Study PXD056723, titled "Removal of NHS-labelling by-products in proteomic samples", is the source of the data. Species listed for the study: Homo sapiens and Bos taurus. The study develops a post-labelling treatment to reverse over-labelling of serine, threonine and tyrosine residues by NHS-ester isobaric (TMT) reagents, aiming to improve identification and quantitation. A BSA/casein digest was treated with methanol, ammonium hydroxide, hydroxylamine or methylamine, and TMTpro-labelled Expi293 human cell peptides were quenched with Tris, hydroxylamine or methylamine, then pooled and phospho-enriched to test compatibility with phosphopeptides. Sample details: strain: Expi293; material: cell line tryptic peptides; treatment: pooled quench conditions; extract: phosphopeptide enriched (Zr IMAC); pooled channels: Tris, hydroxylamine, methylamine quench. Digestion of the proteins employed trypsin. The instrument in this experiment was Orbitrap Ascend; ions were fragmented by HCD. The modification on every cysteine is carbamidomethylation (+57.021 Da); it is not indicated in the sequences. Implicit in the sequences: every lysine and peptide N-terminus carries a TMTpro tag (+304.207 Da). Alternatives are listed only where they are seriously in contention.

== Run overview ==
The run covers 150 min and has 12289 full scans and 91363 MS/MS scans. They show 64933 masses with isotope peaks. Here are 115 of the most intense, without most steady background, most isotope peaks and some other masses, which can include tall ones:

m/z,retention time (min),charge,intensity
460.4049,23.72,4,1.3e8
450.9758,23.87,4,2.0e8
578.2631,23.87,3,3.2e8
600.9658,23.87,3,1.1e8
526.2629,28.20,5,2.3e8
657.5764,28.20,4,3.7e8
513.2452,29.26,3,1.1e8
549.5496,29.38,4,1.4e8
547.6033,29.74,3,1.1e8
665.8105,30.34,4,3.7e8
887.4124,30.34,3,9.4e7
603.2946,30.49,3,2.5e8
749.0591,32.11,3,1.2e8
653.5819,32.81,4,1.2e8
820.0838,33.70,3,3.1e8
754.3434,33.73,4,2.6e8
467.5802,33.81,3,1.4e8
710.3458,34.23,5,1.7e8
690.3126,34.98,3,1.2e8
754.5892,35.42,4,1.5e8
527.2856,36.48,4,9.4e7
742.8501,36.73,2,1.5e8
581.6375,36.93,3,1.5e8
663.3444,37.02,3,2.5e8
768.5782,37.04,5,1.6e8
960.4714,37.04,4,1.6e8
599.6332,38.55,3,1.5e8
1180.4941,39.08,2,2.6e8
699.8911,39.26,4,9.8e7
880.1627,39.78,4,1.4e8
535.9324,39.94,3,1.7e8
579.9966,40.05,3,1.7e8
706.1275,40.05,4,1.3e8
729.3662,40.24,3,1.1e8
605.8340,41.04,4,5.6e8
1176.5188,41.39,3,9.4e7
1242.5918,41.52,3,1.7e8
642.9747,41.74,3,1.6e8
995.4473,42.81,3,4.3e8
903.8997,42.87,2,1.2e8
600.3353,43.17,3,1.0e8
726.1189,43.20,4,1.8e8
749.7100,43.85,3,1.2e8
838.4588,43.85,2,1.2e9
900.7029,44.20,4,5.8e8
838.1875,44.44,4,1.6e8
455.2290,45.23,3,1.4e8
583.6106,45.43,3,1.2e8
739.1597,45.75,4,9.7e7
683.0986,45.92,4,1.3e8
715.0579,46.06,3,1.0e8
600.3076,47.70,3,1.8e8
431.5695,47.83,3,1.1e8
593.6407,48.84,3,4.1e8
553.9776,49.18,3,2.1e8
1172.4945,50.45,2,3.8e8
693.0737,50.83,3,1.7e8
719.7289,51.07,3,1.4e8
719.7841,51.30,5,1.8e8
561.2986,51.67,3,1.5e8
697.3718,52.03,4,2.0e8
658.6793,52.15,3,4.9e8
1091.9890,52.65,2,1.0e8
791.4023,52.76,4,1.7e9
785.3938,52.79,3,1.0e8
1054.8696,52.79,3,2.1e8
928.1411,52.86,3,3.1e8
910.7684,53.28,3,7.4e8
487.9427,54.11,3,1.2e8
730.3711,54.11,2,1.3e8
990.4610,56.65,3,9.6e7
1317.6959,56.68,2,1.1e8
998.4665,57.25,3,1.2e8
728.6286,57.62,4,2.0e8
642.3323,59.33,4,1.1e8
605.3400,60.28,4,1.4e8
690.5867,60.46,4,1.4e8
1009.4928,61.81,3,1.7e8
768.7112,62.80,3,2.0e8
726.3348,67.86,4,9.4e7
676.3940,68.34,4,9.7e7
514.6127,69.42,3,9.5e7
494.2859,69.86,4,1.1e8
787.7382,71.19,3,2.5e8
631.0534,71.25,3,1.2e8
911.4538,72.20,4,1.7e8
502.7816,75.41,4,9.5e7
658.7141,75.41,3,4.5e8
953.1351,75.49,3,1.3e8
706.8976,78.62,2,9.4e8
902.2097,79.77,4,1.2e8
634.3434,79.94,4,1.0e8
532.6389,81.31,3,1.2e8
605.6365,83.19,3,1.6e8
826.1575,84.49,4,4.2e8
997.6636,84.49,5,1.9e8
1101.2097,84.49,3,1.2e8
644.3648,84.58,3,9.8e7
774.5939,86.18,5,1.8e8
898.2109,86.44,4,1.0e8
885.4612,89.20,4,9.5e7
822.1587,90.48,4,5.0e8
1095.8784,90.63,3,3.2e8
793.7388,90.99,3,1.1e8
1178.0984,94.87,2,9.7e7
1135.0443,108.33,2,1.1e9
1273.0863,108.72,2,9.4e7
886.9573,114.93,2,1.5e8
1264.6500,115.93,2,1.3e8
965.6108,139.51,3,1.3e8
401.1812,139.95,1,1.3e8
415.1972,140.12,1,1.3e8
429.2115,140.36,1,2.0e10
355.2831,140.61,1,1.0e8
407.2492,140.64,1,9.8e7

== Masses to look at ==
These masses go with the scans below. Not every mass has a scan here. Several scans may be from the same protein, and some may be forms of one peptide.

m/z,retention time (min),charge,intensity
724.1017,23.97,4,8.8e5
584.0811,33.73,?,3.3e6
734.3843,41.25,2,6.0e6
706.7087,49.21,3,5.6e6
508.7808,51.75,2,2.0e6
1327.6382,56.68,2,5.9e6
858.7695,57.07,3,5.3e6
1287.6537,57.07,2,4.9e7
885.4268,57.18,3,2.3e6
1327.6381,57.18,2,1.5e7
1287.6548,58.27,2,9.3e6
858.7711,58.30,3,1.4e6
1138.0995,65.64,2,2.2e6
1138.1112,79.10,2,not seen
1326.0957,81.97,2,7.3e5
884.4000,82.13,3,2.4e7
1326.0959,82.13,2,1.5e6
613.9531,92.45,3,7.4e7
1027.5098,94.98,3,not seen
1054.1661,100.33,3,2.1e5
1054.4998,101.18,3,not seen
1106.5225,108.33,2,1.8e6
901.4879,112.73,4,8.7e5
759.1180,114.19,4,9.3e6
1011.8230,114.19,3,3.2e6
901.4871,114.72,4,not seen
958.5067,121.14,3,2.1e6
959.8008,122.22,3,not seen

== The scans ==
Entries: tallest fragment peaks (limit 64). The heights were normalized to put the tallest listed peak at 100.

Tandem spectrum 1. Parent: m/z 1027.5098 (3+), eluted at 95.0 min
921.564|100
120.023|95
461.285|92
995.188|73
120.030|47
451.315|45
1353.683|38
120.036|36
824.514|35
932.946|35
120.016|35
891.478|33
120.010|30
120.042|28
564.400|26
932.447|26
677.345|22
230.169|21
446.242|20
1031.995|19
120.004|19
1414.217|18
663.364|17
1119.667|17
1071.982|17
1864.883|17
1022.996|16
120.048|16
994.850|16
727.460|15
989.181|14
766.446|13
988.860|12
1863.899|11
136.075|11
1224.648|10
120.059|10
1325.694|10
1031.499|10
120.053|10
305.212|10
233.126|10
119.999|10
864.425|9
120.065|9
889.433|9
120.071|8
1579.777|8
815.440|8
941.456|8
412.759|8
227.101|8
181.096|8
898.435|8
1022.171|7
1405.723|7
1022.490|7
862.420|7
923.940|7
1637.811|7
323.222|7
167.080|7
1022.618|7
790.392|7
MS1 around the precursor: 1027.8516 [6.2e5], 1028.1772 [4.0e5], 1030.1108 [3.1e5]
Potential peptides:
- RSDLDLGYEPEGSAS(ph)PTPPYLK (prob. 95%)
Protein: Axin-1 (AXIN1, O15169)
Marked peaks: immonium Y = 136.075, internal EP = 227.101, tag ion = 305.212, y4 2+ = 412.759, b5 2+ = 446.242, y1 = 451.315, y5 2+ = 461.285, y2 = 564.400, b3 = 663.364, b9 2+ = 677.345, y3 = 727.460, b11 2+ = 790.392, y13-H3PO4 2+ = 815.440, y4 = 824.514, b13 2+ = 862.420, y13 2+ = 864.425, b5 = 891.478, y5 = 921.564, b15-H3PO4 2+ = 932.447, b15-H3PO4 2+ M+1 = 932.946, precursor-H3PO4 3+ = 994.850, y6 = 1022.618, b17-H3PO4 2+ = 1031.499, b17-H3PO4 2+ M+1 = 1031.995, y7 = 1119.667, b8 = 1224.648, a9 = 1325.694, b9 = 1353.683, b11 = 1579.777, b15-H3PO4 = 1863.899

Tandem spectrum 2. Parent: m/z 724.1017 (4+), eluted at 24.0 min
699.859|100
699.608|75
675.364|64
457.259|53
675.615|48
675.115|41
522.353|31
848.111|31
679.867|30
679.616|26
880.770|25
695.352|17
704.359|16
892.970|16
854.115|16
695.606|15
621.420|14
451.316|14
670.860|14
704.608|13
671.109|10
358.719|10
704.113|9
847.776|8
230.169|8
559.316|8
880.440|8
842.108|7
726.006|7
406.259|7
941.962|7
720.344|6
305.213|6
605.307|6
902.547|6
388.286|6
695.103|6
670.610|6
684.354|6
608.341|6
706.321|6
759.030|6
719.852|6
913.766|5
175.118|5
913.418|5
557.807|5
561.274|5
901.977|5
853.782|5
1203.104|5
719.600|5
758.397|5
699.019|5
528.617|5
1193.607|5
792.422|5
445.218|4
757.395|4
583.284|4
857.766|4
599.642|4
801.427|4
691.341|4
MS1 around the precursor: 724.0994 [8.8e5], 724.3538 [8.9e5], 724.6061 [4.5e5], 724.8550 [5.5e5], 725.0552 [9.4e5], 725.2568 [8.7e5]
Potential peptides:
- TPGRQS(ph)PGPGHRS(ph)PDSGHVAK (prob. 95%)
Protein: Axin-1 (AXIN1, O15169)
Marked peaks: tag ion = 305.213, b4 2+ = 358.719, b1 = 406.259, y1 = 451.316, b6-H3PO4 2+ = 457.259, y2 = 522.353, y8 2+ = 557.807, b8 2+ = 583.284, y3 = 621.420, b11-H3PO4 2+ = 679.867, precursor-H3PO4 4+ = 699.608, precursor-H3PO4 4+ M+1 = 699.859, precursor-H2O 4+ = 719.600, precursor-NH3 4+ = 719.852, y15-H3PO4 2+ = 892.970, y15 2+ = 941.962

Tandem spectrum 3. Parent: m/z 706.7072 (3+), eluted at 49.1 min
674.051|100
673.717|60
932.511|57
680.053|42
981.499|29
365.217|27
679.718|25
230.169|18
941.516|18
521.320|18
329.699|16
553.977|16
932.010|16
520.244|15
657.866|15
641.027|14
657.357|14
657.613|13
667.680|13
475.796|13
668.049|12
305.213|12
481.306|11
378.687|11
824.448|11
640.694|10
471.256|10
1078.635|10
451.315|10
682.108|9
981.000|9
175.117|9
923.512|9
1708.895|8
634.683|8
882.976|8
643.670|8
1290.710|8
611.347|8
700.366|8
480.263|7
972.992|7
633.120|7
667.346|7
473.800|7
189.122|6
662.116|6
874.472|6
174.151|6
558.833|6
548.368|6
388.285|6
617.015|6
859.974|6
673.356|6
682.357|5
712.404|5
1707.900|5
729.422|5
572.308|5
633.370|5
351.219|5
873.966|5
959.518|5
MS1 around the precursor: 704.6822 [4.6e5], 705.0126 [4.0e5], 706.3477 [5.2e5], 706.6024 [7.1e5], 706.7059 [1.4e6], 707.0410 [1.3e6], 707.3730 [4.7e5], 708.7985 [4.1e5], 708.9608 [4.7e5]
Potential peptides:
- QRS(ph)APDLKESGAAV picked at isotope +1 (prob. 60%)
Protein: Kinesin-like protein KIF1C (KIF1C, O43896), if the peptide is right
Marked peaks: y2 = 189.122, tag ion = 305.213, b3-H3PO4 2+ = 329.699, b4-H3PO4 2+ = 365.217, b3 2+ = 378.687, b6-H3PO4 2+ = 471.256, b6 2+ = 520.244, precursor-H3PO4 3+ = 673.717, precursor-H3PO4 3+ M+1 = 674.051, precursor-H2O 3+ = 700.366, b4-H3PO4 = 729.422, y8 = 1078.635, y10 = 1290.710

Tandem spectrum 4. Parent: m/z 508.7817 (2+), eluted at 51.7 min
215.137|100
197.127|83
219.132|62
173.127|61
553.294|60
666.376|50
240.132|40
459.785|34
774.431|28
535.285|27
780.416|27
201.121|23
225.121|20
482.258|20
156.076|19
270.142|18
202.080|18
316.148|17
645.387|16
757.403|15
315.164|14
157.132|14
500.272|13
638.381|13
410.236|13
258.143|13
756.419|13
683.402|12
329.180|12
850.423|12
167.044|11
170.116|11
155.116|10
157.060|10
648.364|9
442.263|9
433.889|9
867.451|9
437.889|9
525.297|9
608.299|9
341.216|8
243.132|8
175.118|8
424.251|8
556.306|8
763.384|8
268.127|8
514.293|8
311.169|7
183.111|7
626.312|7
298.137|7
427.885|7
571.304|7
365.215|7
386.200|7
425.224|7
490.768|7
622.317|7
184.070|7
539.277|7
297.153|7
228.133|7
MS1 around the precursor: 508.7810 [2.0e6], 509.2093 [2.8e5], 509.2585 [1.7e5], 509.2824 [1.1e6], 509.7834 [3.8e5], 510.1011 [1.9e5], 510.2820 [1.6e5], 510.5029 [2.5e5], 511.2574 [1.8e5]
Potential peptides: no reliable match

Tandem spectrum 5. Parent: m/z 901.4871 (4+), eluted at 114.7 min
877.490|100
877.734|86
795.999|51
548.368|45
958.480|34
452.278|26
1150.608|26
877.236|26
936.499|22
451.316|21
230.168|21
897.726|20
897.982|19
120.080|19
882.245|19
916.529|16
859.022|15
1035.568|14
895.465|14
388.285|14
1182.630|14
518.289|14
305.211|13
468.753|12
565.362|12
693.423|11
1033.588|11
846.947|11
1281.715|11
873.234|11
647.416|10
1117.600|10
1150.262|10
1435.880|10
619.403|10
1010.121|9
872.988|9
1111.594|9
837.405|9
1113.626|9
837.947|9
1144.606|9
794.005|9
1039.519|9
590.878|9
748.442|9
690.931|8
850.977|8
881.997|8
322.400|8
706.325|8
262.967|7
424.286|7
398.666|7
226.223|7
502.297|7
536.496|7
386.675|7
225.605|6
Potential peptides:
- FIQENVFVAANHNGS(ph)PLSIKEAPK (prob. 99%)
Protein: Uridine 5'-monophosphate synthase (UMPS, P11172)
Marked peaks: immonium F = 120.080, tag ion = 305.211, a1 = 424.286, y1 = 451.316, b1 = 452.278, y2 = 548.368, b2 = 565.362, y5 2+ = 590.878, y3 = 619.403, y6 2+ = 647.416, y7 2+ = 690.931, b3 = 693.423, y4 = 748.442, y9 2+ = 795.999, b12 2+ = 837.947, y11-H3PO4 2+ = 859.022, b5 = 936.499, b6 = 1035.568, b7 = 1182.630, b8 = 1281.715

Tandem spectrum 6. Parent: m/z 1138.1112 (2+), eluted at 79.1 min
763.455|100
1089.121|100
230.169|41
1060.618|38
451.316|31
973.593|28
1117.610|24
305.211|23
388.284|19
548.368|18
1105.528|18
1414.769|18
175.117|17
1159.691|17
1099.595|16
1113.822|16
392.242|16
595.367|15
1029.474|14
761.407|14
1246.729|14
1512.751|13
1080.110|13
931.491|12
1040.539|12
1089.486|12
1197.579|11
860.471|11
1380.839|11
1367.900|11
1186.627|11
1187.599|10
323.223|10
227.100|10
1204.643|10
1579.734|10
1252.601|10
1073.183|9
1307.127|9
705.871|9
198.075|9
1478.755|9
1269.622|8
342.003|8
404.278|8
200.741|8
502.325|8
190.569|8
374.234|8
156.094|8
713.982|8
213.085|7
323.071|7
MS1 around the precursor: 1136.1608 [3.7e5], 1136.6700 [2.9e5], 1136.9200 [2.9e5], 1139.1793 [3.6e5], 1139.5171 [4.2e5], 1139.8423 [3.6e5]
Potential peptides:
- SVSS(ph)NVASVSPIPAGSK (prob. 55%)
- SVS(ph)SNVASVSPIPAGSK (prob. 35%)
- S(ph)VSSNVASVSPIPAGSK (prob. 10%)
Protein: Cytoplasmic dynein 1 light intermediate chain 1 (DYNC1LI1, Q9Y6G9)
Marked peaks for the first candidate: tag ion = 305.211, b1 = 392.242, y1 = 451.316, y3 = 595.367, b5-H3PO4 = 761.407, y5 = 763.455, b6-H3PO4 = 860.471, y7 = 973.593, b7 = 1029.474, y8 = 1060.618, precursor-H3PO4 2+ = 1089.121, b9-H3PO4 = 1117.610, y9 = 1159.691, b9-H2O = 1197.579, b10-H3PO4 = 1204.643, y10 = 1246.729, b12-H3PO4 = 1414.769, b12 = 1512.751

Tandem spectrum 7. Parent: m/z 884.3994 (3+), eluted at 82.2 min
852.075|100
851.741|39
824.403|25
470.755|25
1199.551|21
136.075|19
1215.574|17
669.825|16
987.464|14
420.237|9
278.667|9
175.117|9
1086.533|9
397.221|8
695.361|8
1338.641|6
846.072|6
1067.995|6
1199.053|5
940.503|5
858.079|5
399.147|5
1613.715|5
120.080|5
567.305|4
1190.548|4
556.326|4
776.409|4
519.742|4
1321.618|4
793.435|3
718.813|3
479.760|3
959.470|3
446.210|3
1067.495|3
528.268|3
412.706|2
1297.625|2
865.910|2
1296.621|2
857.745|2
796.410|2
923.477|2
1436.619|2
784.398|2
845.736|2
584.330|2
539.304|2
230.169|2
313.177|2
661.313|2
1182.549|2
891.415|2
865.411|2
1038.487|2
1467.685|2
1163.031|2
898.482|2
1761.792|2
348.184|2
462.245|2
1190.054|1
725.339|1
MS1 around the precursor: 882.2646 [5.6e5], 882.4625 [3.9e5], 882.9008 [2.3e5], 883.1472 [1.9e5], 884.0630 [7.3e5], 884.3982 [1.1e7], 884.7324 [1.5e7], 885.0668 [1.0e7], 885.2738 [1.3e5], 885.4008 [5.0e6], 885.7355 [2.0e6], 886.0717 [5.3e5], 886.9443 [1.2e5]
Potential peptides:
- DFQEYVEPGEDFPAS(ph)PQRR (prob. 99%)
Protein: Cytoplasmic dynein 1 light intermediate chain 1 (DYNC1LI1, Q9Y6G9)
Marked peaks: immonium F = 120.080, immonium Y = 136.075, y1 = 175.117, y4 2+ = 278.667, y5-H3PO4 2+ = 313.177, y7-H3PO4 2+ = 397.221, internal PGED = 399.147, b1 = 420.237, y7 2+ = 446.210, y8-H3PO4 2+ = 470.755, y8 2+ = 519.742, y9-H3PO4 2+ = 528.268, y4-NH3 = 539.304, y4 = 556.326, b2 = 567.305, y12-H3PO4 2+ = 669.825, b3 = 695.361, y12 2+ = 718.813, y7-H3PO4 = 793.435, a4 = 796.410, b4 = 824.403, precursor-H3PO4 3+ = 851.741, precursor-H3PO4 3+ M+1 = 852.075, y15-H3PO4 2+ = 865.411, y15-H3PO4 2+ M+1 = 865.910, y7 = 891.415, y8-H3PO4 = 940.503, a5 = 959.470, b5 = 987.464, y8 = 1038.487, y18-H3PO4 2+ = 1067.495, y18-H3PO4 2+ M+1 = 1067.995, b6 = 1086.533, b18-H3PO4 2+ = 1190.054, b7 = 1215.574, y12-H3PO4 = 1338.641, y12 = 1436.619, y13-H3PO4 = 1467.685, b11 = 1613.715

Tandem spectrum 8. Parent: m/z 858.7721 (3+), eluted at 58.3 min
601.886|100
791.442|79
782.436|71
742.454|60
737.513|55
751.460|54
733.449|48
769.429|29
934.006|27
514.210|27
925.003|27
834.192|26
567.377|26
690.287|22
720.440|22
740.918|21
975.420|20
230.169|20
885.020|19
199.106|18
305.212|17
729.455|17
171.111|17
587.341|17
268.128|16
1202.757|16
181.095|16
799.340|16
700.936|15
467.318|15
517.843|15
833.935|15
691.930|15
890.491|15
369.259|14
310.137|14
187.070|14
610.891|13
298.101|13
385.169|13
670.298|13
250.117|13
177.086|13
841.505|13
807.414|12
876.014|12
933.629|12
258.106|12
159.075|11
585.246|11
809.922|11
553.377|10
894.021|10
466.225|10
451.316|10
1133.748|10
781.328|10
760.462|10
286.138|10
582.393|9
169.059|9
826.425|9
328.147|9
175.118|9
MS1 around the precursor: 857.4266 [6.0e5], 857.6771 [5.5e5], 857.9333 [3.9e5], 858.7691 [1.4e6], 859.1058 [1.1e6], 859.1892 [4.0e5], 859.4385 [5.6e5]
Potential peptides:
- KPVTVS(ph)PTTPTSPTEGEAS (prob. 95%)
Protein: Cytoplasmic dynein 1 light intermediate chain 1 (DYNC1LI1, Q9Y6G9)
Marked peaks: y2-H2O = 159.075, internal EG-H2O = 169.059, internal PT-CO = 171.111, y2 = 177.086, internal PT-H2O = 181.095, internal EG = 187.070, internal PT = 199.106, internal GEA = 258.106, internal PTS-H2O = 268.128, internal PTS = 286.138, tag ion = 305.212, internal PTE-H2O = 310.137, internal PTE = 328.147, b1 2+ = 369.259, internal PTEG = 385.169, b3 2+ = 467.318, internal PTEGE = 514.210, b4 2+ = 517.843, b5 2+ = 567.377, internal PTEGEA = 585.246, b6-H3PO4 2+ = 601.886, y7 = 690.287, b8-H3PO4 2+ = 700.936, b1 = 737.513, b8-H2O 2+ = 740.918, b9-H3PO4 2+ = 751.460, b9-H2O 2+ = 791.442, b11-H2O 2+ = 890.491, b12-H3PO4 2+ = 894.021, b3 = 933.629, b12-H2O 2+ = 934.006, y10 = 975.420, b5 = 1133.748, b6-H3PO4 = 1202.757

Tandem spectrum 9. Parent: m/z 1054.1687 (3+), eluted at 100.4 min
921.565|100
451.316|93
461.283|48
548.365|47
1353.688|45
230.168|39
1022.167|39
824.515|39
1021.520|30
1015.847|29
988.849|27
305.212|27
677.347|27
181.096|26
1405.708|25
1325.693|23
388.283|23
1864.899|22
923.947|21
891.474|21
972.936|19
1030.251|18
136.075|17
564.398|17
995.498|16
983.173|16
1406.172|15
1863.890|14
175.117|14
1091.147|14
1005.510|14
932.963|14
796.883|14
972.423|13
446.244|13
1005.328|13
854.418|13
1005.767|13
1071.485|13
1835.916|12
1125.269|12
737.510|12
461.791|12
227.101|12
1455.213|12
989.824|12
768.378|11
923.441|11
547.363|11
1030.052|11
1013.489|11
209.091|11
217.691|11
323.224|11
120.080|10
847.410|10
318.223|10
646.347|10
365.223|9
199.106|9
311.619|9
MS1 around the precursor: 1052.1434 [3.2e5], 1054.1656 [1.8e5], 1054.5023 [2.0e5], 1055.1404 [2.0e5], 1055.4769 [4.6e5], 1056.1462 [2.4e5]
Against scan 1, the neutral mass is about 79.98 Da heavier. Recurring here: scan 1's b5 2+, b9, b9 2+, y1, y2, y4, y5 and y5 2+.
Potential peptides:
- RSDLDLGYEPEGSAS(ph)PT(ph)PPYLK (prob. 55%)
- RSDLDLGYEPEGS(ph)ASPT(ph)PPYLK (prob. 20%)
- RSDLDLGYEPEGS(ph)AS(ph)PTPPYLK (prob. 15%)
Protein: Axin-1 (AXIN1, O15169)
Marked peaks for the first candidate: immonium Y = 136.075, internal EP-CO = 199.106, internal EP-H2O = 209.091, internal EP = 227.101, tag ion = 305.212, b5 2+ = 446.244, y1 = 451.316, y5 2+ = 461.283, y2 = 564.398, b3-NH3 = 646.347, b9 2+ = 677.347, y4 = 824.515, b5 = 891.474, y5 = 921.565, b15-H2O 2+ = 972.423, b15-NH3 2+ = 972.936, precursor-H3PO4 3+ = 1021.520, b17-H3PO4 2+ = 1071.485, a9 = 1325.693, b9 = 1353.688, b15-H3PO4 = 1863.890, b15-H3PO4 M+1 = 1864.899

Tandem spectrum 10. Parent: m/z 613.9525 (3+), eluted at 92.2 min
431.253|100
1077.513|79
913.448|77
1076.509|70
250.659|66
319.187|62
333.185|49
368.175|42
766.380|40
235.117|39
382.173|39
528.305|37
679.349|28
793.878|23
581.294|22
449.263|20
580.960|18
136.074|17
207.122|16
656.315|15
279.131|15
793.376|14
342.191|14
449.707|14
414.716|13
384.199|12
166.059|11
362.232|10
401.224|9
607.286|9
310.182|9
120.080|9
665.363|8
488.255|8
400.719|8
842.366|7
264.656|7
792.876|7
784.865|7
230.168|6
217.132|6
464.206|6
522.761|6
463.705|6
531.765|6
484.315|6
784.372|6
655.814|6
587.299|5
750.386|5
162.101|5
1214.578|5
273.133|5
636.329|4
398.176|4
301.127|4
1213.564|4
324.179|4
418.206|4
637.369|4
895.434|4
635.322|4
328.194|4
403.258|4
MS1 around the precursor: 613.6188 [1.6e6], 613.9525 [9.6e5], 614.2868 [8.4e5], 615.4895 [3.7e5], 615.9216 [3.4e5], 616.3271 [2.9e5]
Potential peptides: no peptide assigned

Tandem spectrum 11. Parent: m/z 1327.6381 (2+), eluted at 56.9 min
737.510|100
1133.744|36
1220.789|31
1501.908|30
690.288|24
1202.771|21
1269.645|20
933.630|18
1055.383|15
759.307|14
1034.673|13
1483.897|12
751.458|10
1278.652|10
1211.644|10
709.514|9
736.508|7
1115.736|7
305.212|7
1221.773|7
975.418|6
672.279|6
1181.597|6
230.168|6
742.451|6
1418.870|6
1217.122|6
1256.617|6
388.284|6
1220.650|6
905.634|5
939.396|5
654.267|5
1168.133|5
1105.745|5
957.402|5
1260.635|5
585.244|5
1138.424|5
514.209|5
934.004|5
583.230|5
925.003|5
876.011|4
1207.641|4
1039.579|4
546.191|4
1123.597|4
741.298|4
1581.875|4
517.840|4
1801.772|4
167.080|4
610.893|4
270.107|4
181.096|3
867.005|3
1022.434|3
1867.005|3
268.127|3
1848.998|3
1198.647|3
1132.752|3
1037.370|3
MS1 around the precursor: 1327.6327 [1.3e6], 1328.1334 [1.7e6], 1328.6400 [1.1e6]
Relative to scan 8, the neutral mass is about 79.97 Da heavier. Recurring here: that scan's b1, b3, b5 and y7. Shifted by that mass: that scan's y10 to 1055.383.
Potential peptides:
- KPVTVSPTT(ph)PTS(ph)PTEGEAS (prob. 95%)
Protein: Cytoplasmic dynein 1 light intermediate chain 1 (DYNC1LI1, Q9Y6G9)
Marked peaks: tag ion = 305.212, internal PTEGE = 514.209, internal PTEGEA = 585.244, y7-H2O = 672.279, y7 = 690.288, a1 = 709.514, b1 = 737.510, b9-H3PO4 2+ = 751.458, y8-H3PO4 = 759.307, a3 = 905.634, b3 = 933.630, b12-H3PO4 2+ = 934.004, y10-H3PO4 = 957.402, b4 = 1034.673, y10-H2O = 1037.370, y10 = 1055.383, a5 = 1105.745, b5-H2O = 1115.736, b5 = 1133.744, y11-H3PO4 = 1138.424, b6-H2O = 1202.771, precursor-H3PO4 2+ = 1278.652, b8 = 1418.870, b9-H3PO4 = 1501.908, b9-H2O = 1581.875, b12-H3PO4 = 1867.005

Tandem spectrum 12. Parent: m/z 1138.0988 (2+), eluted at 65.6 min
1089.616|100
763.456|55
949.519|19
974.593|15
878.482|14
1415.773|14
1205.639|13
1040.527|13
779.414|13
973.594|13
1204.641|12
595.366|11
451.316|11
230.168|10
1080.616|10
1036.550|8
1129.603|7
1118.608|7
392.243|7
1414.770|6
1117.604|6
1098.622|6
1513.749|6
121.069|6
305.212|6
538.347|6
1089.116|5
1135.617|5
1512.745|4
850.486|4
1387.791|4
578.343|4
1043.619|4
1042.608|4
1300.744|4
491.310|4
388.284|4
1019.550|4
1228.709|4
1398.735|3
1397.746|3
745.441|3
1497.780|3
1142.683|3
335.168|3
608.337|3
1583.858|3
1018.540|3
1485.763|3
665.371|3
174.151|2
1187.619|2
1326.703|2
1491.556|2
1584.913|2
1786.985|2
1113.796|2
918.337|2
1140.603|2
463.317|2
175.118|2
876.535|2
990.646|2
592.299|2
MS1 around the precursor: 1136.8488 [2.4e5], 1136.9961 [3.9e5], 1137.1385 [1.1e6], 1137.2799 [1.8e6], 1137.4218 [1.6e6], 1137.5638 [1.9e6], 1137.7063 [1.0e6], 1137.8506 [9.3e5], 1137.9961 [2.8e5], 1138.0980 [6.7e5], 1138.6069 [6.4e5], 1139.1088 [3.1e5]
Potential peptides:
- SVSSNVASVS(ph)PIPAGSK (prob. 99%)
Protein: Cytoplasmic dynein 1 light intermediate chain 1 (DYNC1LI1, Q9Y6G9)
Marked peaks: tag ion = 305.212, b1 = 392.243, y1 = 451.316, a2 = 463.317, b2 = 491.310, y2 = 538.347, b3 = 578.343, y3 = 595.366, b4 = 665.371, y5-H2O = 745.441, y5 = 763.456, b5 = 779.414, a6 = 850.486, y6 = 876.535, b6 = 878.482, b7 = 949.519, y7 = 973.594, y7 M+1 = 974.593, b8-H2O = 1018.540, b8 = 1036.550, y8-H3PO4 = 1042.608, y8-H3PO4 M+1 = 1043.619, precursor-H3PO4 2+ = 1089.116, b9-H2O = 1117.604, b9-H2O M+1 = 1118.608, b9 = 1135.617, b10-H3PO4 = 1204.641, b10-H3PO4 M+1 = 1205.639, y10-H3PO4 = 1228.709, b12-H3PO4 = 1414.770, b12 = 1512.745, b12 M+1 = 1513.749

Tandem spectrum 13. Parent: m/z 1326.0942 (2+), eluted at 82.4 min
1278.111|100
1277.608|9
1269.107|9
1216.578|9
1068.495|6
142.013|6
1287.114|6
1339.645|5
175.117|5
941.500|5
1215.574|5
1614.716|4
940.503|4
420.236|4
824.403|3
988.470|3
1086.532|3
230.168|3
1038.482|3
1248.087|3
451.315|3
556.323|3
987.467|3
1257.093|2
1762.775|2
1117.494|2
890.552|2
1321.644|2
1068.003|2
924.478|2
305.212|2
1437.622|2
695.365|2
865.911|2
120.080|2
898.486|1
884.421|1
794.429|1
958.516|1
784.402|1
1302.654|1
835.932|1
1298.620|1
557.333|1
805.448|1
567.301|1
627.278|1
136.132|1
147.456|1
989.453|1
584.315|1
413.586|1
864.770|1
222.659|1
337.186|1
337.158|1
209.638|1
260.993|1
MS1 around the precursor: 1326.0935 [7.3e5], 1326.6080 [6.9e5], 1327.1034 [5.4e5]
The same neutral mass as scan 7, at another charge and at about the same time. The peaks in common include scan 7's b3, b4, b5, b6, b7, y1, y4 and y8.
Potential peptides:
- DFQEYVEPGEDFPAS(ph)PQRR (prob. 90%)
Protein: Cytoplasmic dynein 1 light intermediate chain 1 (DYNC1LI1, Q9Y6G9)
Marked peaks: immonium F = 120.080, y1 = 175.117, tag ion = 305.212, b1 = 420.236, y4 = 556.323, b2 = 567.301, b3 = 695.365, b4 = 824.403, y8-H3PO4 = 940.503, y8-H3PO4 M+1 = 941.500, b5 = 987.467, y8 = 1038.482, b6 = 1086.532, b7 = 1215.574

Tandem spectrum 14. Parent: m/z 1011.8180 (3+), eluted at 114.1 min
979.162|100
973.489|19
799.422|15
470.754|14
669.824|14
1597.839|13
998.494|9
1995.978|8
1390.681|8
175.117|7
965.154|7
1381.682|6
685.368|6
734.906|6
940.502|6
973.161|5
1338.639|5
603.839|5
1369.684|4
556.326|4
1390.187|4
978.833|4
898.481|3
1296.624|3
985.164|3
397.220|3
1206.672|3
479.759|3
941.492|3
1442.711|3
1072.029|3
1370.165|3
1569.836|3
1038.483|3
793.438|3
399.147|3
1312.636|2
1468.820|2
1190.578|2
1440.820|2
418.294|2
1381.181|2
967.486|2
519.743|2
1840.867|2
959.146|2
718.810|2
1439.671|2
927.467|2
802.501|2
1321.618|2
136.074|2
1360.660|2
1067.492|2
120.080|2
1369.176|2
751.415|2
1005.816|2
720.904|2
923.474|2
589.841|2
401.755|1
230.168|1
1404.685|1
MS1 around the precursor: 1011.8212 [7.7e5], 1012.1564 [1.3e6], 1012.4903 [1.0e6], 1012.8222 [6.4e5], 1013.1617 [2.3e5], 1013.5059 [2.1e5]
Compared with scan 7, the neutral mass is about 382.26 Da heavier. Shared peaks include scan 7's y1, y4, y8, y8 2+ and y12 2+. Moved by the same mass: that scan's b1 to 802.501 (b4 here), b4 to 1206.672 (b7 here), b7 to 1597.839 (b10 here), b11 to 1995.978 (b14 here).
Potential peptides:
- LIRDFQEYVEPGEDFPAS(ph)PQRR (prob. 90%)
Protein: Cytoplasmic dynein 1 light intermediate chain 1 (DYNC1LI1, Q9Y6G9)
Marked peaks: immonium F = 120.080, immonium Y = 136.074, y1 = 175.117, y7-H3PO4 2+ = 397.220, internal PGED = 399.147, b4 2+ = 401.755, b1 = 418.294, y8-H3PO4 2+ = 470.754, y8 2+ = 519.743, y4 = 556.326, b7 2+ = 603.839, y12-H3PO4 2+ = 669.824, b8 2+ = 685.368, y12 2+ = 718.810, b9 2+ = 734.906, y7-H3PO4 = 793.438, b10 2+ = 799.422, b4 = 802.501, y8-H3PO4 = 940.502, precursor-H3PO4 3+ = 979.162, b14 2+ = 998.494, precursor-H2O 3+ = 1005.816, y8 = 1038.483, y18-H3PO4 2+ = 1067.492, b15 2+ = 1072.029, b18-H3PO4 2+ = 1190.578, b7 = 1206.672, y12-H3PO4 = 1338.639, b21-H3PO4 2+ = 1381.181, b21-H3PO4 2+ M+1 = 1381.682, a10 = 1569.836, b10 = 1597.839, b14 = 1995.978

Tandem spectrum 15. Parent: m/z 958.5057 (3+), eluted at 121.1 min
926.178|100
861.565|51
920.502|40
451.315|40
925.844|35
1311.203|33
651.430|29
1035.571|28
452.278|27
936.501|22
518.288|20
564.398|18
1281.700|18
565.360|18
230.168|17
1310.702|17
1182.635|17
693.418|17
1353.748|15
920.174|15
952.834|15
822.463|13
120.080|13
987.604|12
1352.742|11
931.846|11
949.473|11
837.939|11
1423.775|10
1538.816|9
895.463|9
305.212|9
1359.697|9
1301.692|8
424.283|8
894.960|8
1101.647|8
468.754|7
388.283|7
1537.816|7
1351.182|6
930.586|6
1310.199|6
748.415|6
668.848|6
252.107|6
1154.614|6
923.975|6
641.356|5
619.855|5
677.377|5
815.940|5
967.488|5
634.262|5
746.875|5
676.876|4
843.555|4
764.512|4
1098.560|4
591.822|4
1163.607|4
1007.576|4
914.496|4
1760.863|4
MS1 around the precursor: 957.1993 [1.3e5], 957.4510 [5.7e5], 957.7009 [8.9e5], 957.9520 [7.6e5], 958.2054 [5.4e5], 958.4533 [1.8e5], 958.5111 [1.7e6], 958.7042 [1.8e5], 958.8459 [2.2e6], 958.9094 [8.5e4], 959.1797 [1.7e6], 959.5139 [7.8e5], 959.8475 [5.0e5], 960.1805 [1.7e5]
Compared with scan 5, the neutral mass is about 729.42 Da lighter. Shared peaks include that scan's b2, b3, b5, b6, b7, b8, b12 2+ and y1.
Potential peptides:
- FIQENVFVAANHNGS(ph)PLSIK (prob. 99%)
Protein: Uridine 5'-monophosphate synthase (UMPS, P11172)
Marked peaks: immonium F = 120.080, internal NH = 252.107, tag ion = 305.212, a1 = 424.283, y1 = 451.315, b1 = 452.278, y2 = 564.398, b2 = 565.360, y9-H3PO4 2+ = 619.855, y3 = 651.430, y9 2+ = 668.848, y10-H3PO4 2+ = 676.876, y10-H3PO4 2+ M+1 = 677.377, b3 = 693.418, y4 = 764.512, b4 = 822.463, b12 2+ = 837.939, y5-H2O = 843.555, y5 = 861.565, b13 2+ = 894.960, b13 2+ M+1 = 895.463, precursor-H3PO4 3+ = 925.844, precursor-H3PO4 3+ M+1 = 926.178, y6-H3PO4 = 930.586, b5 = 936.501, precursor-NH3 3+ = 952.834, y7-H3PO4 = 987.604, a6 = 1007.576, b6 = 1035.571, y8-H3PO4 = 1101.647, b7 = 1182.635, b8 = 1281.700, b9 = 1352.742, b9 M+1 = 1353.748, b10 = 1423.775, b11 = 1537.816, b11 M+1 = 1538.816

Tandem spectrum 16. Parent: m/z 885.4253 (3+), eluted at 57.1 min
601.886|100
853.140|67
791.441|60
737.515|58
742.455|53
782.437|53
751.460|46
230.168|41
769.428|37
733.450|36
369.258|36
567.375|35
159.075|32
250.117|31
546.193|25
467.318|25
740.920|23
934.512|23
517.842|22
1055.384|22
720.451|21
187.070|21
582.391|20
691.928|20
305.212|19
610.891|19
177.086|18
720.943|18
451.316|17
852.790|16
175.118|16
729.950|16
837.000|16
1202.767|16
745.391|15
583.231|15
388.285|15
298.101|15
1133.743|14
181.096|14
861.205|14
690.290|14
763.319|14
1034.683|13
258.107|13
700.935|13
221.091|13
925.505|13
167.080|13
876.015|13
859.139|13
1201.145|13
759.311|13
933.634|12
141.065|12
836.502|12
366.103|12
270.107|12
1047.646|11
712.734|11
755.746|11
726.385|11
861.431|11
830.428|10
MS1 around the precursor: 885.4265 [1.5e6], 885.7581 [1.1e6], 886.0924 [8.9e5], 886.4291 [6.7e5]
Same neutral mass as scan 11, in a different charge state and at about the same time. A modification may sit on another residue here, which would move the fragments between the two sites. Recurring here: scan 11's b1, b3, b4, b5, y7 and y10.
Potential peptides:
- KPVTVS(ph)PTTPTS(ph)PTEGEAS (prob. 85%)
Protein: Cytoplasmic dynein 1 light intermediate chain 1 (DYNC1LI1, Q9Y6G9)
Marked peaks: y2-H2O = 159.075, y2 = 177.086, internal EG = 187.070, internal GEA = 258.107, tag ion = 305.212, internal S(ph)PT = 366.103, b1 2+ = 369.258, b3 2+ = 467.318, b4 2+ = 517.842, b5 2+ = 567.375, b6-H3PO4 2+ = 601.886, y7 = 690.290, b8-H3PO4 2+ = 700.935, b1 = 737.515, b8-H2O 2+ = 740.920, b9-H3PO4 2+ = 751.460, y8-H3PO4 = 759.311, b9-H2O 2+ = 791.441, b3 = 933.634, b4 = 1034.683, y10 = 1055.384, b5 = 1133.743, b6-H3PO4 = 1202.767

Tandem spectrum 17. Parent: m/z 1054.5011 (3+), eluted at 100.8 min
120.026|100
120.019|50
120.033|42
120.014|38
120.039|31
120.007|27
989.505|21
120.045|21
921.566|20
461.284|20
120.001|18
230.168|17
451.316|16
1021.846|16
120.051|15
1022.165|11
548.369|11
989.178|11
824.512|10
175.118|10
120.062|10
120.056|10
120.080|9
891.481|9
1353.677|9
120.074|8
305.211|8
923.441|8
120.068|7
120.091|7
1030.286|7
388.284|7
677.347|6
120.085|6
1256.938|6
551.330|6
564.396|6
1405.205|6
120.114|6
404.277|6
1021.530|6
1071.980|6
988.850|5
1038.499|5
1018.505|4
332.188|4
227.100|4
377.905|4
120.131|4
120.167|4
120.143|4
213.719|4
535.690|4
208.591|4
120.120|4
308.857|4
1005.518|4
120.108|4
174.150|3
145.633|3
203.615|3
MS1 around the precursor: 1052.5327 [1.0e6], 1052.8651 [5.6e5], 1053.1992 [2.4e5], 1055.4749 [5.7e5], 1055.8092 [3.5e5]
Potential peptides:
- RSDLDLGYEPEGSAS(ph)PT(ph)PPYLK picked at isotope +1 (prob. 65%)
- RSDLDLGYEPEGS(ph)ASPT(ph)PPYLK picked at isotope +1 (prob. 15%)
Protein: Axin-1 (AXIN1, O15169), if the peptide is right
Marked peaks for the first candidate: tag ion = 305.211, b3 2+ = 332.188, y1 = 451.316, y5 2+ = 461.284, y7-H3PO4 2+ = 551.330, y2 = 564.396, b9 2+ = 677.347, y4 = 824.512, b5 = 891.481, y5 = 921.566, b9 = 1353.677

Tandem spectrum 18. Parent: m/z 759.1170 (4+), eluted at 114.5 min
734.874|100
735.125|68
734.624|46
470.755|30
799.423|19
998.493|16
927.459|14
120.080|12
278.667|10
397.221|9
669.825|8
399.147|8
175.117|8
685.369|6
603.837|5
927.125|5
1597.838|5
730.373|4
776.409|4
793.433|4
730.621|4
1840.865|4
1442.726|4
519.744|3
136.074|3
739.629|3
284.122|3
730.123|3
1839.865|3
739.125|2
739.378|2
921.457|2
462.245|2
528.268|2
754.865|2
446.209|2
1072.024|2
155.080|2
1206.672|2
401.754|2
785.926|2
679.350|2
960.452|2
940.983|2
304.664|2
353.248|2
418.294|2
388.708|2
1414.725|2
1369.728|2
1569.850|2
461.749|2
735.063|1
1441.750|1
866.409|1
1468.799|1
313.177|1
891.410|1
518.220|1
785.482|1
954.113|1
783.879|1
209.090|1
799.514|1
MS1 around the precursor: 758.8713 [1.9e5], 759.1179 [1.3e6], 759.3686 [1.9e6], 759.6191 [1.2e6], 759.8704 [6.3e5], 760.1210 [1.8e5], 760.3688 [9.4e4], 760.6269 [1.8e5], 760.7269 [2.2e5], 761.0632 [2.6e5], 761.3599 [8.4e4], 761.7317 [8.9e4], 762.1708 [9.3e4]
The same neutral mass as scan 14, in a different charge state and at about the same time. The peaks in common include that scan's b7 2+, b8 2+, b10, b10 2+, b14 2+, b15 2+, y1 and y8 2+.
Potential peptides:
- LIRDFQEYVEPGEDFPAS(ph)PQRR (prob. 99%)
Protein: Cytoplasmic dynein 1 light intermediate chain 1 (DYNC1LI1, Q9Y6G9)
Marked peaks: immonium F = 120.080, immonium Y = 136.074, internal PG = 155.080, y1 = 175.117, y4 2+ = 278.667, internal EPG = 284.122, y5-H3PO4 2+ = 313.177, y7-H3PO4 2+ = 397.221, internal PGED = 399.147, b4 2+ = 401.754, b1 = 418.294, y7 2+ = 446.209, y8-H3PO4 2+ = 470.755, y8 2+ = 519.744, y9-H3PO4 2+ = 528.268, b7 2+ = 603.837, y12-H3PO4 2+ = 669.825, b8 2+ = 685.369, precursor-H3PO4 4+ = 734.624, precursor-H3PO4 4+ M+1 = 734.874, precursor-H3PO4 4+ M+2 = 735.125, precursor-NH3 4+ = 754.865, y14-H3PO4 2+ = 783.879, b4-NH3 = 785.482, y7-H3PO4 = 793.433, b10 2+ = 799.423, y7 = 891.410, b13 2+ = 940.983, b14 2+ = 998.493, b15 2+ = 1072.024, b7 = 1206.672, b8 = 1369.728, b9 = 1468.799, a10 = 1569.850, b10 = 1597.838

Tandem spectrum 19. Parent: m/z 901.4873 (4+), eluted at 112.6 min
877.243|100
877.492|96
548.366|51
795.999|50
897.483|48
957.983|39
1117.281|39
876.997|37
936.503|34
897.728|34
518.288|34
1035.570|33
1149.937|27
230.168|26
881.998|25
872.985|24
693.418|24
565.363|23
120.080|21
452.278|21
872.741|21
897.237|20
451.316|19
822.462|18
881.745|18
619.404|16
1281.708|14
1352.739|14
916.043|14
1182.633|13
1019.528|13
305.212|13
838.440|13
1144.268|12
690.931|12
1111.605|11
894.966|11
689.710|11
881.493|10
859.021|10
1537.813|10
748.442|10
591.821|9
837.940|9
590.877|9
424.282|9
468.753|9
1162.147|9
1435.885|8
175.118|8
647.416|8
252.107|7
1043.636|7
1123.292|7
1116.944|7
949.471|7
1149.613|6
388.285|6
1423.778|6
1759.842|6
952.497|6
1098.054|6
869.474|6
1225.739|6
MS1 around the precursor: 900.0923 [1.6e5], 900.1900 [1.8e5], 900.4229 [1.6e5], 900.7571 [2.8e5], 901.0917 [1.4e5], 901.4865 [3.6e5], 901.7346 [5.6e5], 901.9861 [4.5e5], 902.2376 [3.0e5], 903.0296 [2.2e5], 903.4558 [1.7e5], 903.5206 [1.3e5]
The same precursor as scan 5, but 2 min earlier. Recurring here: scan 5's y1, y2, y3, y4, y5 2+, y6 2+, y7 2+ and y9 2+.
Potential peptides:
- FIQENVFVAANHNGS(ph)PLSIKEAPK (prob. 99%)
Protein: Uridine 5'-monophosphate synthase (UMPS, P11172)
Marked peaks: immonium F = 120.080, internal NH = 252.107, tag ion = 305.212, a1 = 424.282, y1 = 451.316, b1 = 452.278, y2 = 548.366, b2 = 565.363, y5 2+ = 590.877, y3 = 619.404, y6 2+ = 647.416, y7 2+ = 690.931, b3 = 693.418, y4 = 748.442, y9 2+ = 795.999, b4 = 822.462, b12 2+ = 837.940, b12 2+ M+1 = 838.440, y11-H3PO4 2+ = 859.021, precursor-H3PO4 4+ = 876.997, precursor-H3PO4 4+ M+1 = 877.243, precursor-H3PO4 4+ M+2 = 877.492, b13 2+ = 894.966, precursor-NH3 4+ = 897.237, precursor-NH3 4+ M+1 = 897.483, precursor-NH3 4+ M+2 = 897.728, y12-H3PO4 2+ = 916.043, b5 = 936.503, b20 3+ = 952.497, b15-H3PO4 2+ = 957.983, b6 = 1035.570, b7 = 1182.633, b8 = 1281.708, b9 = 1352.739, b10 = 1423.778, b11 = 1537.813

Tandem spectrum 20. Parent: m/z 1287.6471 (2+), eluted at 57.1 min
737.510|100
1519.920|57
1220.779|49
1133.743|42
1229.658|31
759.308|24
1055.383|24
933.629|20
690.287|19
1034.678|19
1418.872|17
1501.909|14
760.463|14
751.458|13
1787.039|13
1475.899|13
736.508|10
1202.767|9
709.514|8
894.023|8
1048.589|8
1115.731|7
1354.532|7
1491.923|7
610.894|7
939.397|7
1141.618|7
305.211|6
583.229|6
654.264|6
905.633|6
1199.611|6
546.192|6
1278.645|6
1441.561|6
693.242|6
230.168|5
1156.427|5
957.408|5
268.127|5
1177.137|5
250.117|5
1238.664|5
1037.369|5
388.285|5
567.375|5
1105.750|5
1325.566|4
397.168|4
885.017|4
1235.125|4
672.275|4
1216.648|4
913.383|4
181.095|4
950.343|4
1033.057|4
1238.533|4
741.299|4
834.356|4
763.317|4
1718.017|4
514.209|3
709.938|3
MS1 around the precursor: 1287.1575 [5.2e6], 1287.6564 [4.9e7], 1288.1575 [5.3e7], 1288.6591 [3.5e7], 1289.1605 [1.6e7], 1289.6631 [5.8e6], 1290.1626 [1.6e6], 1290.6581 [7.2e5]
The same neutral mass as scan 8, in a different charge state. A modification may sit on another residue here, which would move the fragments between the two sites. The peaks in common include scan 8's b1, b3, b5 and y7.
Potential peptides:
- KPVTVSPTTPTS(ph)PTEGEAS (prob. 99%)
Protein: Cytoplasmic dynein 1 light intermediate chain 1 (DYNC1LI1, Q9Y6G9)
Marked peaks: tag ion = 305.211, internal PTEGE = 514.209, y7-H2O = 672.275, y7 = 690.287, internal PTS(ph)PTE = 693.242, a1 = 709.514, b1 = 737.510, b9-H2O 2+ = 751.458, y8-H3PO4 = 759.308, b9 2+ = 760.463, b12-H3PO4 2+ = 894.023, a3 = 905.633, b3 = 933.629, y10-H3PO4 = 957.408, b14-H2O 2+ = 1033.057, b4 = 1034.678, y10-H2O = 1037.369, y10 = 1055.383, a5 = 1105.750, b5-H2O = 1115.731, b5 = 1133.743, y11 = 1156.427, b17 2+ = 1199.611, b6-H2O = 1202.767, b6 = 1220.779, b18 2+ = 1235.125, precursor-H3PO4 2+ = 1238.664, precursor-H2O 2+ = 1278.645, y13 = 1354.532, b8 = 1418.872, y14 = 1441.561, a9 = 1491.923, b9-H2O = 1501.909, b9 = 1519.920, b11 = 1718.017, b12-H3PO4 = 1787.039

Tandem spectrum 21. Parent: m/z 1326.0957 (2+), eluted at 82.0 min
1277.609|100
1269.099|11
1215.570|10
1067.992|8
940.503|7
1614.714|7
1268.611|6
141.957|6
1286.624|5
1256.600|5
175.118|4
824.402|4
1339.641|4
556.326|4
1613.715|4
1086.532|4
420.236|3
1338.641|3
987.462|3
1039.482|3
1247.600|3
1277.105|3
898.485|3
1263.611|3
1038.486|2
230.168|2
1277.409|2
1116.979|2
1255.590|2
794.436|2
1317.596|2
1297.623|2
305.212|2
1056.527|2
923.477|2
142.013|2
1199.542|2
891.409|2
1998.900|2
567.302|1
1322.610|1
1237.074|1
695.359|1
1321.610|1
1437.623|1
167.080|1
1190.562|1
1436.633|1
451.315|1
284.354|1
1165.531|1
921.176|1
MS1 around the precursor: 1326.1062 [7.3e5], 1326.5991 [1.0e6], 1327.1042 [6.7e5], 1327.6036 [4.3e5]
Same neutral mass as scan 7, at another charge and at about the same time. Shared peaks include scan 7's b5, b6, b7, b11, y1, y4, y7 and y8.
Potential peptides:
- DFQEYVEPGEDFPAS(ph)PQRR (prob. 99%)
Protein: Cytoplasmic dynein 1 light intermediate chain 1 (DYNC1LI1, Q9Y6G9)
Marked peaks: y1 = 175.118, tag ion = 305.212, b1 = 420.236, y4 = 556.326, b2 = 567.302, b3 = 695.359, b4 = 824.402, y7 = 891.409, y8-H3PO4 = 940.503, b5 = 987.462, y8 = 1038.486, y8 M+1 = 1039.482, b6 = 1086.532, b7 = 1215.570, precursor-H3PO4 2+ = 1277.105, y12-H3PO4 = 1338.641, y12-H3PO4 M+1 = 1339.641, b11 = 1613.715, b11 M+1 = 1614.714

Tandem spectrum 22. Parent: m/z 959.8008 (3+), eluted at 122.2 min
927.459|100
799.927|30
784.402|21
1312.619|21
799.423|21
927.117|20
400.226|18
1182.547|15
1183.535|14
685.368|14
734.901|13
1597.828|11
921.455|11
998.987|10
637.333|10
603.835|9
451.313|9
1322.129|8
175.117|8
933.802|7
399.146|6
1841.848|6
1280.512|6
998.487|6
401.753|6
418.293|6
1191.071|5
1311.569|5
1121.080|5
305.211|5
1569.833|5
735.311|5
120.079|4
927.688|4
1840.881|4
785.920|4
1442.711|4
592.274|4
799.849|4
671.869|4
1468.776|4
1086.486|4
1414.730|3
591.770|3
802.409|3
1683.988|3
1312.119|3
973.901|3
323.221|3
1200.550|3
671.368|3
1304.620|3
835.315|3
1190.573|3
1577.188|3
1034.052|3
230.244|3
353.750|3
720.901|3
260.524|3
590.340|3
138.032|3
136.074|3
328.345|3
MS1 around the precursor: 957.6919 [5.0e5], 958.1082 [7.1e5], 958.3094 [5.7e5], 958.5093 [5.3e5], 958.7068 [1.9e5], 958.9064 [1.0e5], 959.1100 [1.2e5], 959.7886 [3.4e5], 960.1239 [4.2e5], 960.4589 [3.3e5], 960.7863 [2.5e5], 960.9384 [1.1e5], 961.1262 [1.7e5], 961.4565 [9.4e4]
Compared with scan 14, the neutral mass is about 156.05 Da lighter. Shared peaks include scan 14's b4 2+, b7 2+, b8 2+, b9 2+, b10, b10 2+, b14 2+ and y1.
Potential peptides:
- LIRDFQEYVEPGEDFPAS(ph)PQR (prob. 90%)
Protein: Cytoplasmic dynein 1 light intermediate chain 1 (DYNC1LI1, Q9Y6G9)
Marked peaks: immonium F = 120.079, immonium Y = 136.074, y1 = 175.117, tag ion = 305.211, internal PGED = 399.146, y3 = 400.226, b4 2+ = 401.753, b1 = 418.293, y11-H3PO4 2+ = 591.770, y11-H3PO4 2+ M+1 = 592.274, b7 2+ = 603.835, y6-H3PO4 = 637.333, b8 2+ = 685.368, b9 2+ = 734.901, y6 = 735.311, y7-H3PO4 = 784.402, b10 2+ = 799.423, b10 2+ M+1 = 799.927, precursor-H3PO4 3+ = 927.117, b14 2+ = 998.487, b14 2+ M+1 = 998.987, y11-H3PO4 = 1182.547, b18-H3PO4 2+ = 1190.573, b18-H3PO4 2+ M+1 = 1191.071, y11 = 1280.512, y12-H3PO4 = 1311.569, b9 = 1468.776, a10 = 1569.833, b10 = 1597.828

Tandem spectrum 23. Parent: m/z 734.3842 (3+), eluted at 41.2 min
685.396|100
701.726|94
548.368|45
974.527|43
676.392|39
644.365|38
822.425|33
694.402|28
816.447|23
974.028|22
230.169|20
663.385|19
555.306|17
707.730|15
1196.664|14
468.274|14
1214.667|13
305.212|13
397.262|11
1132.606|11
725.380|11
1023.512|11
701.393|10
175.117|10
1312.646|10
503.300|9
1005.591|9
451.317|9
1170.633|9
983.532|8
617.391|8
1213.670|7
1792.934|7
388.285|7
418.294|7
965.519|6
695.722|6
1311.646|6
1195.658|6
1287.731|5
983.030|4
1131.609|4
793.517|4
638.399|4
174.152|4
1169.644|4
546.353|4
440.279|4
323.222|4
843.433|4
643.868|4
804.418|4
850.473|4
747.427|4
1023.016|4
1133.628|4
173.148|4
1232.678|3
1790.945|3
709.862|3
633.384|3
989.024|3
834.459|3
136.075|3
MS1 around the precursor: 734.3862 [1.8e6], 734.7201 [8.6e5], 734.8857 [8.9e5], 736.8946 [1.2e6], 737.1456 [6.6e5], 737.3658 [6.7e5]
Potential peptides:
- LGASNS(ph)PGQPNSVKR picked at isotope +1 (prob. 60%)
- LGASNSPGQPN(deam)S(ph)VKR (prob. 10%)
Protein: RNA-binding protein 25 (RBM25, P49756), if the peptide is right
Marked peaks for the first candidate: y1 = 175.117, tag ion = 305.212, y4 2+ = 397.262, b1 = 418.294, b3 = 546.353, b4 = 633.384, y9 2+ = 643.868, y9 2+ M+1 = 644.365, precursor-H3PO4 3+ = 701.393, precursor-H3PO4 3+ M+1 = 701.726, b5 = 747.427, y4 = 793.517, b6-H3PO4 = 816.447

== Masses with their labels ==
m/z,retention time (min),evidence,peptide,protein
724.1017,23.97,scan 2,TPGRQS(ph)PGPGHRS(ph)PDSGHVAK,AXIN1
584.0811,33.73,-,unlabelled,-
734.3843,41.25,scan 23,LGASNS(ph)PGQPNSVKR picked at isotope +1 (uncertain),"RBM25, if the peptide is right"
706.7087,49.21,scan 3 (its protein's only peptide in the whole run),QRS(ph)APDLKESGAAV picked at isotope +1 (uncertain),"KIF1C, if the peptide is right (rests on one peptide)"
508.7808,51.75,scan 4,unlabelled,-
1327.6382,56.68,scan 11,KPVTVSPTT(ph)PTS(ph)PTEGEAS,DYNC1LI1
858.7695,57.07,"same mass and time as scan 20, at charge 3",KPVTVSPTTPTS(ph)PTEGEAS,DYNC1LI1
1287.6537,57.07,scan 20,KPVTVSPTTPTS(ph)PTEGEAS,DYNC1LI1
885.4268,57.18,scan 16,KPVTVS(ph)PTTPTS(ph)PTEGEAS,DYNC1LI1
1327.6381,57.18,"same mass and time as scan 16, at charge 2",KPVTVS(ph)PTTPTS(ph)PTEGEAS,DYNC1LI1
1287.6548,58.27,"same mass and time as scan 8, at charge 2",KPVTVS(ph)PTTPTSPTEGEAS,DYNC1LI1
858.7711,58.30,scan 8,KPVTVS(ph)PTTPTSPTEGEAS,DYNC1LI1
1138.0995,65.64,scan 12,SVSSNVASVS(ph)PIPAGSK,DYNC1LI1
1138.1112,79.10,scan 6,SVSS(ph)NVASVSPIPAGSK (site uncertain),DYNC1LI1
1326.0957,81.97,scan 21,DFQEYVEPGEDFPAS(ph)PQRR,DYNC1LI1
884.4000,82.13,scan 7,DFQEYVEPGEDFPAS(ph)PQRR,DYNC1LI1
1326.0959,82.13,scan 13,DFQEYVEPGEDFPAS(ph)PQRR,DYNC1LI1
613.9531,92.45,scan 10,unlabelled,-
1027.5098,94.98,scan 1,RSDLDLGYEPEGSAS(ph)PTPPYLK,AXIN1
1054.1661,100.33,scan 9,RSDLDLGYEPEGSAS(ph)PT(ph)PPYLK (site uncertain),AXIN1
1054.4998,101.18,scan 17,RSDLDLGYEPEGSAS(ph)PT(ph)PPYLK picked at isotope +1 (uncertain),"AXIN1, if the peptide is right"
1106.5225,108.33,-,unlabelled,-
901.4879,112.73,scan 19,FIQENVFVAANHNGS(ph)PLSIKEAPK,UMPS
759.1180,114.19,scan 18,LIRDFQEYVEPGEDFPAS(ph)PQRR,DYNC1LI1
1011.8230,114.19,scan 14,LIRDFQEYVEPGEDFPAS(ph)PQRR,DYNC1LI1
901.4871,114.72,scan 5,FIQENVFVAANHNGS(ph)PLSIKEAPK,UMPS
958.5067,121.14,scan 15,FIQENVFVAANHNGS(ph)PLSIK,UMPS
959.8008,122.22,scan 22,LIRDFQEYVEPGEDFPAS(ph)PQR,DYNC1LI1

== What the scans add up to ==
- Scans 1, 2 and 9: 2 peptides of Axin-1 (AXIN1, O15169). These scans cover residues 63-84 and 481-501 of its 862 residues. Scan 17 may belong here too.
- Scans 5, 15 and 19: 2 peptides of Uridine 5'-monophosphate synthase (UMPS, P11172). These scans cover residues 200-223 of its 480 residues.
- Scans 6, 7, 8, 11, 12, 13, 14, 16, 18, 20, 21 and 22: 5 peptides of Cytoplasmic dynein 1 light intermediate chain 1 (DYNC1LI1, Q9Y6G9). These scans cover residues 190-211, 412-428 and 505-523 of its 523 residues.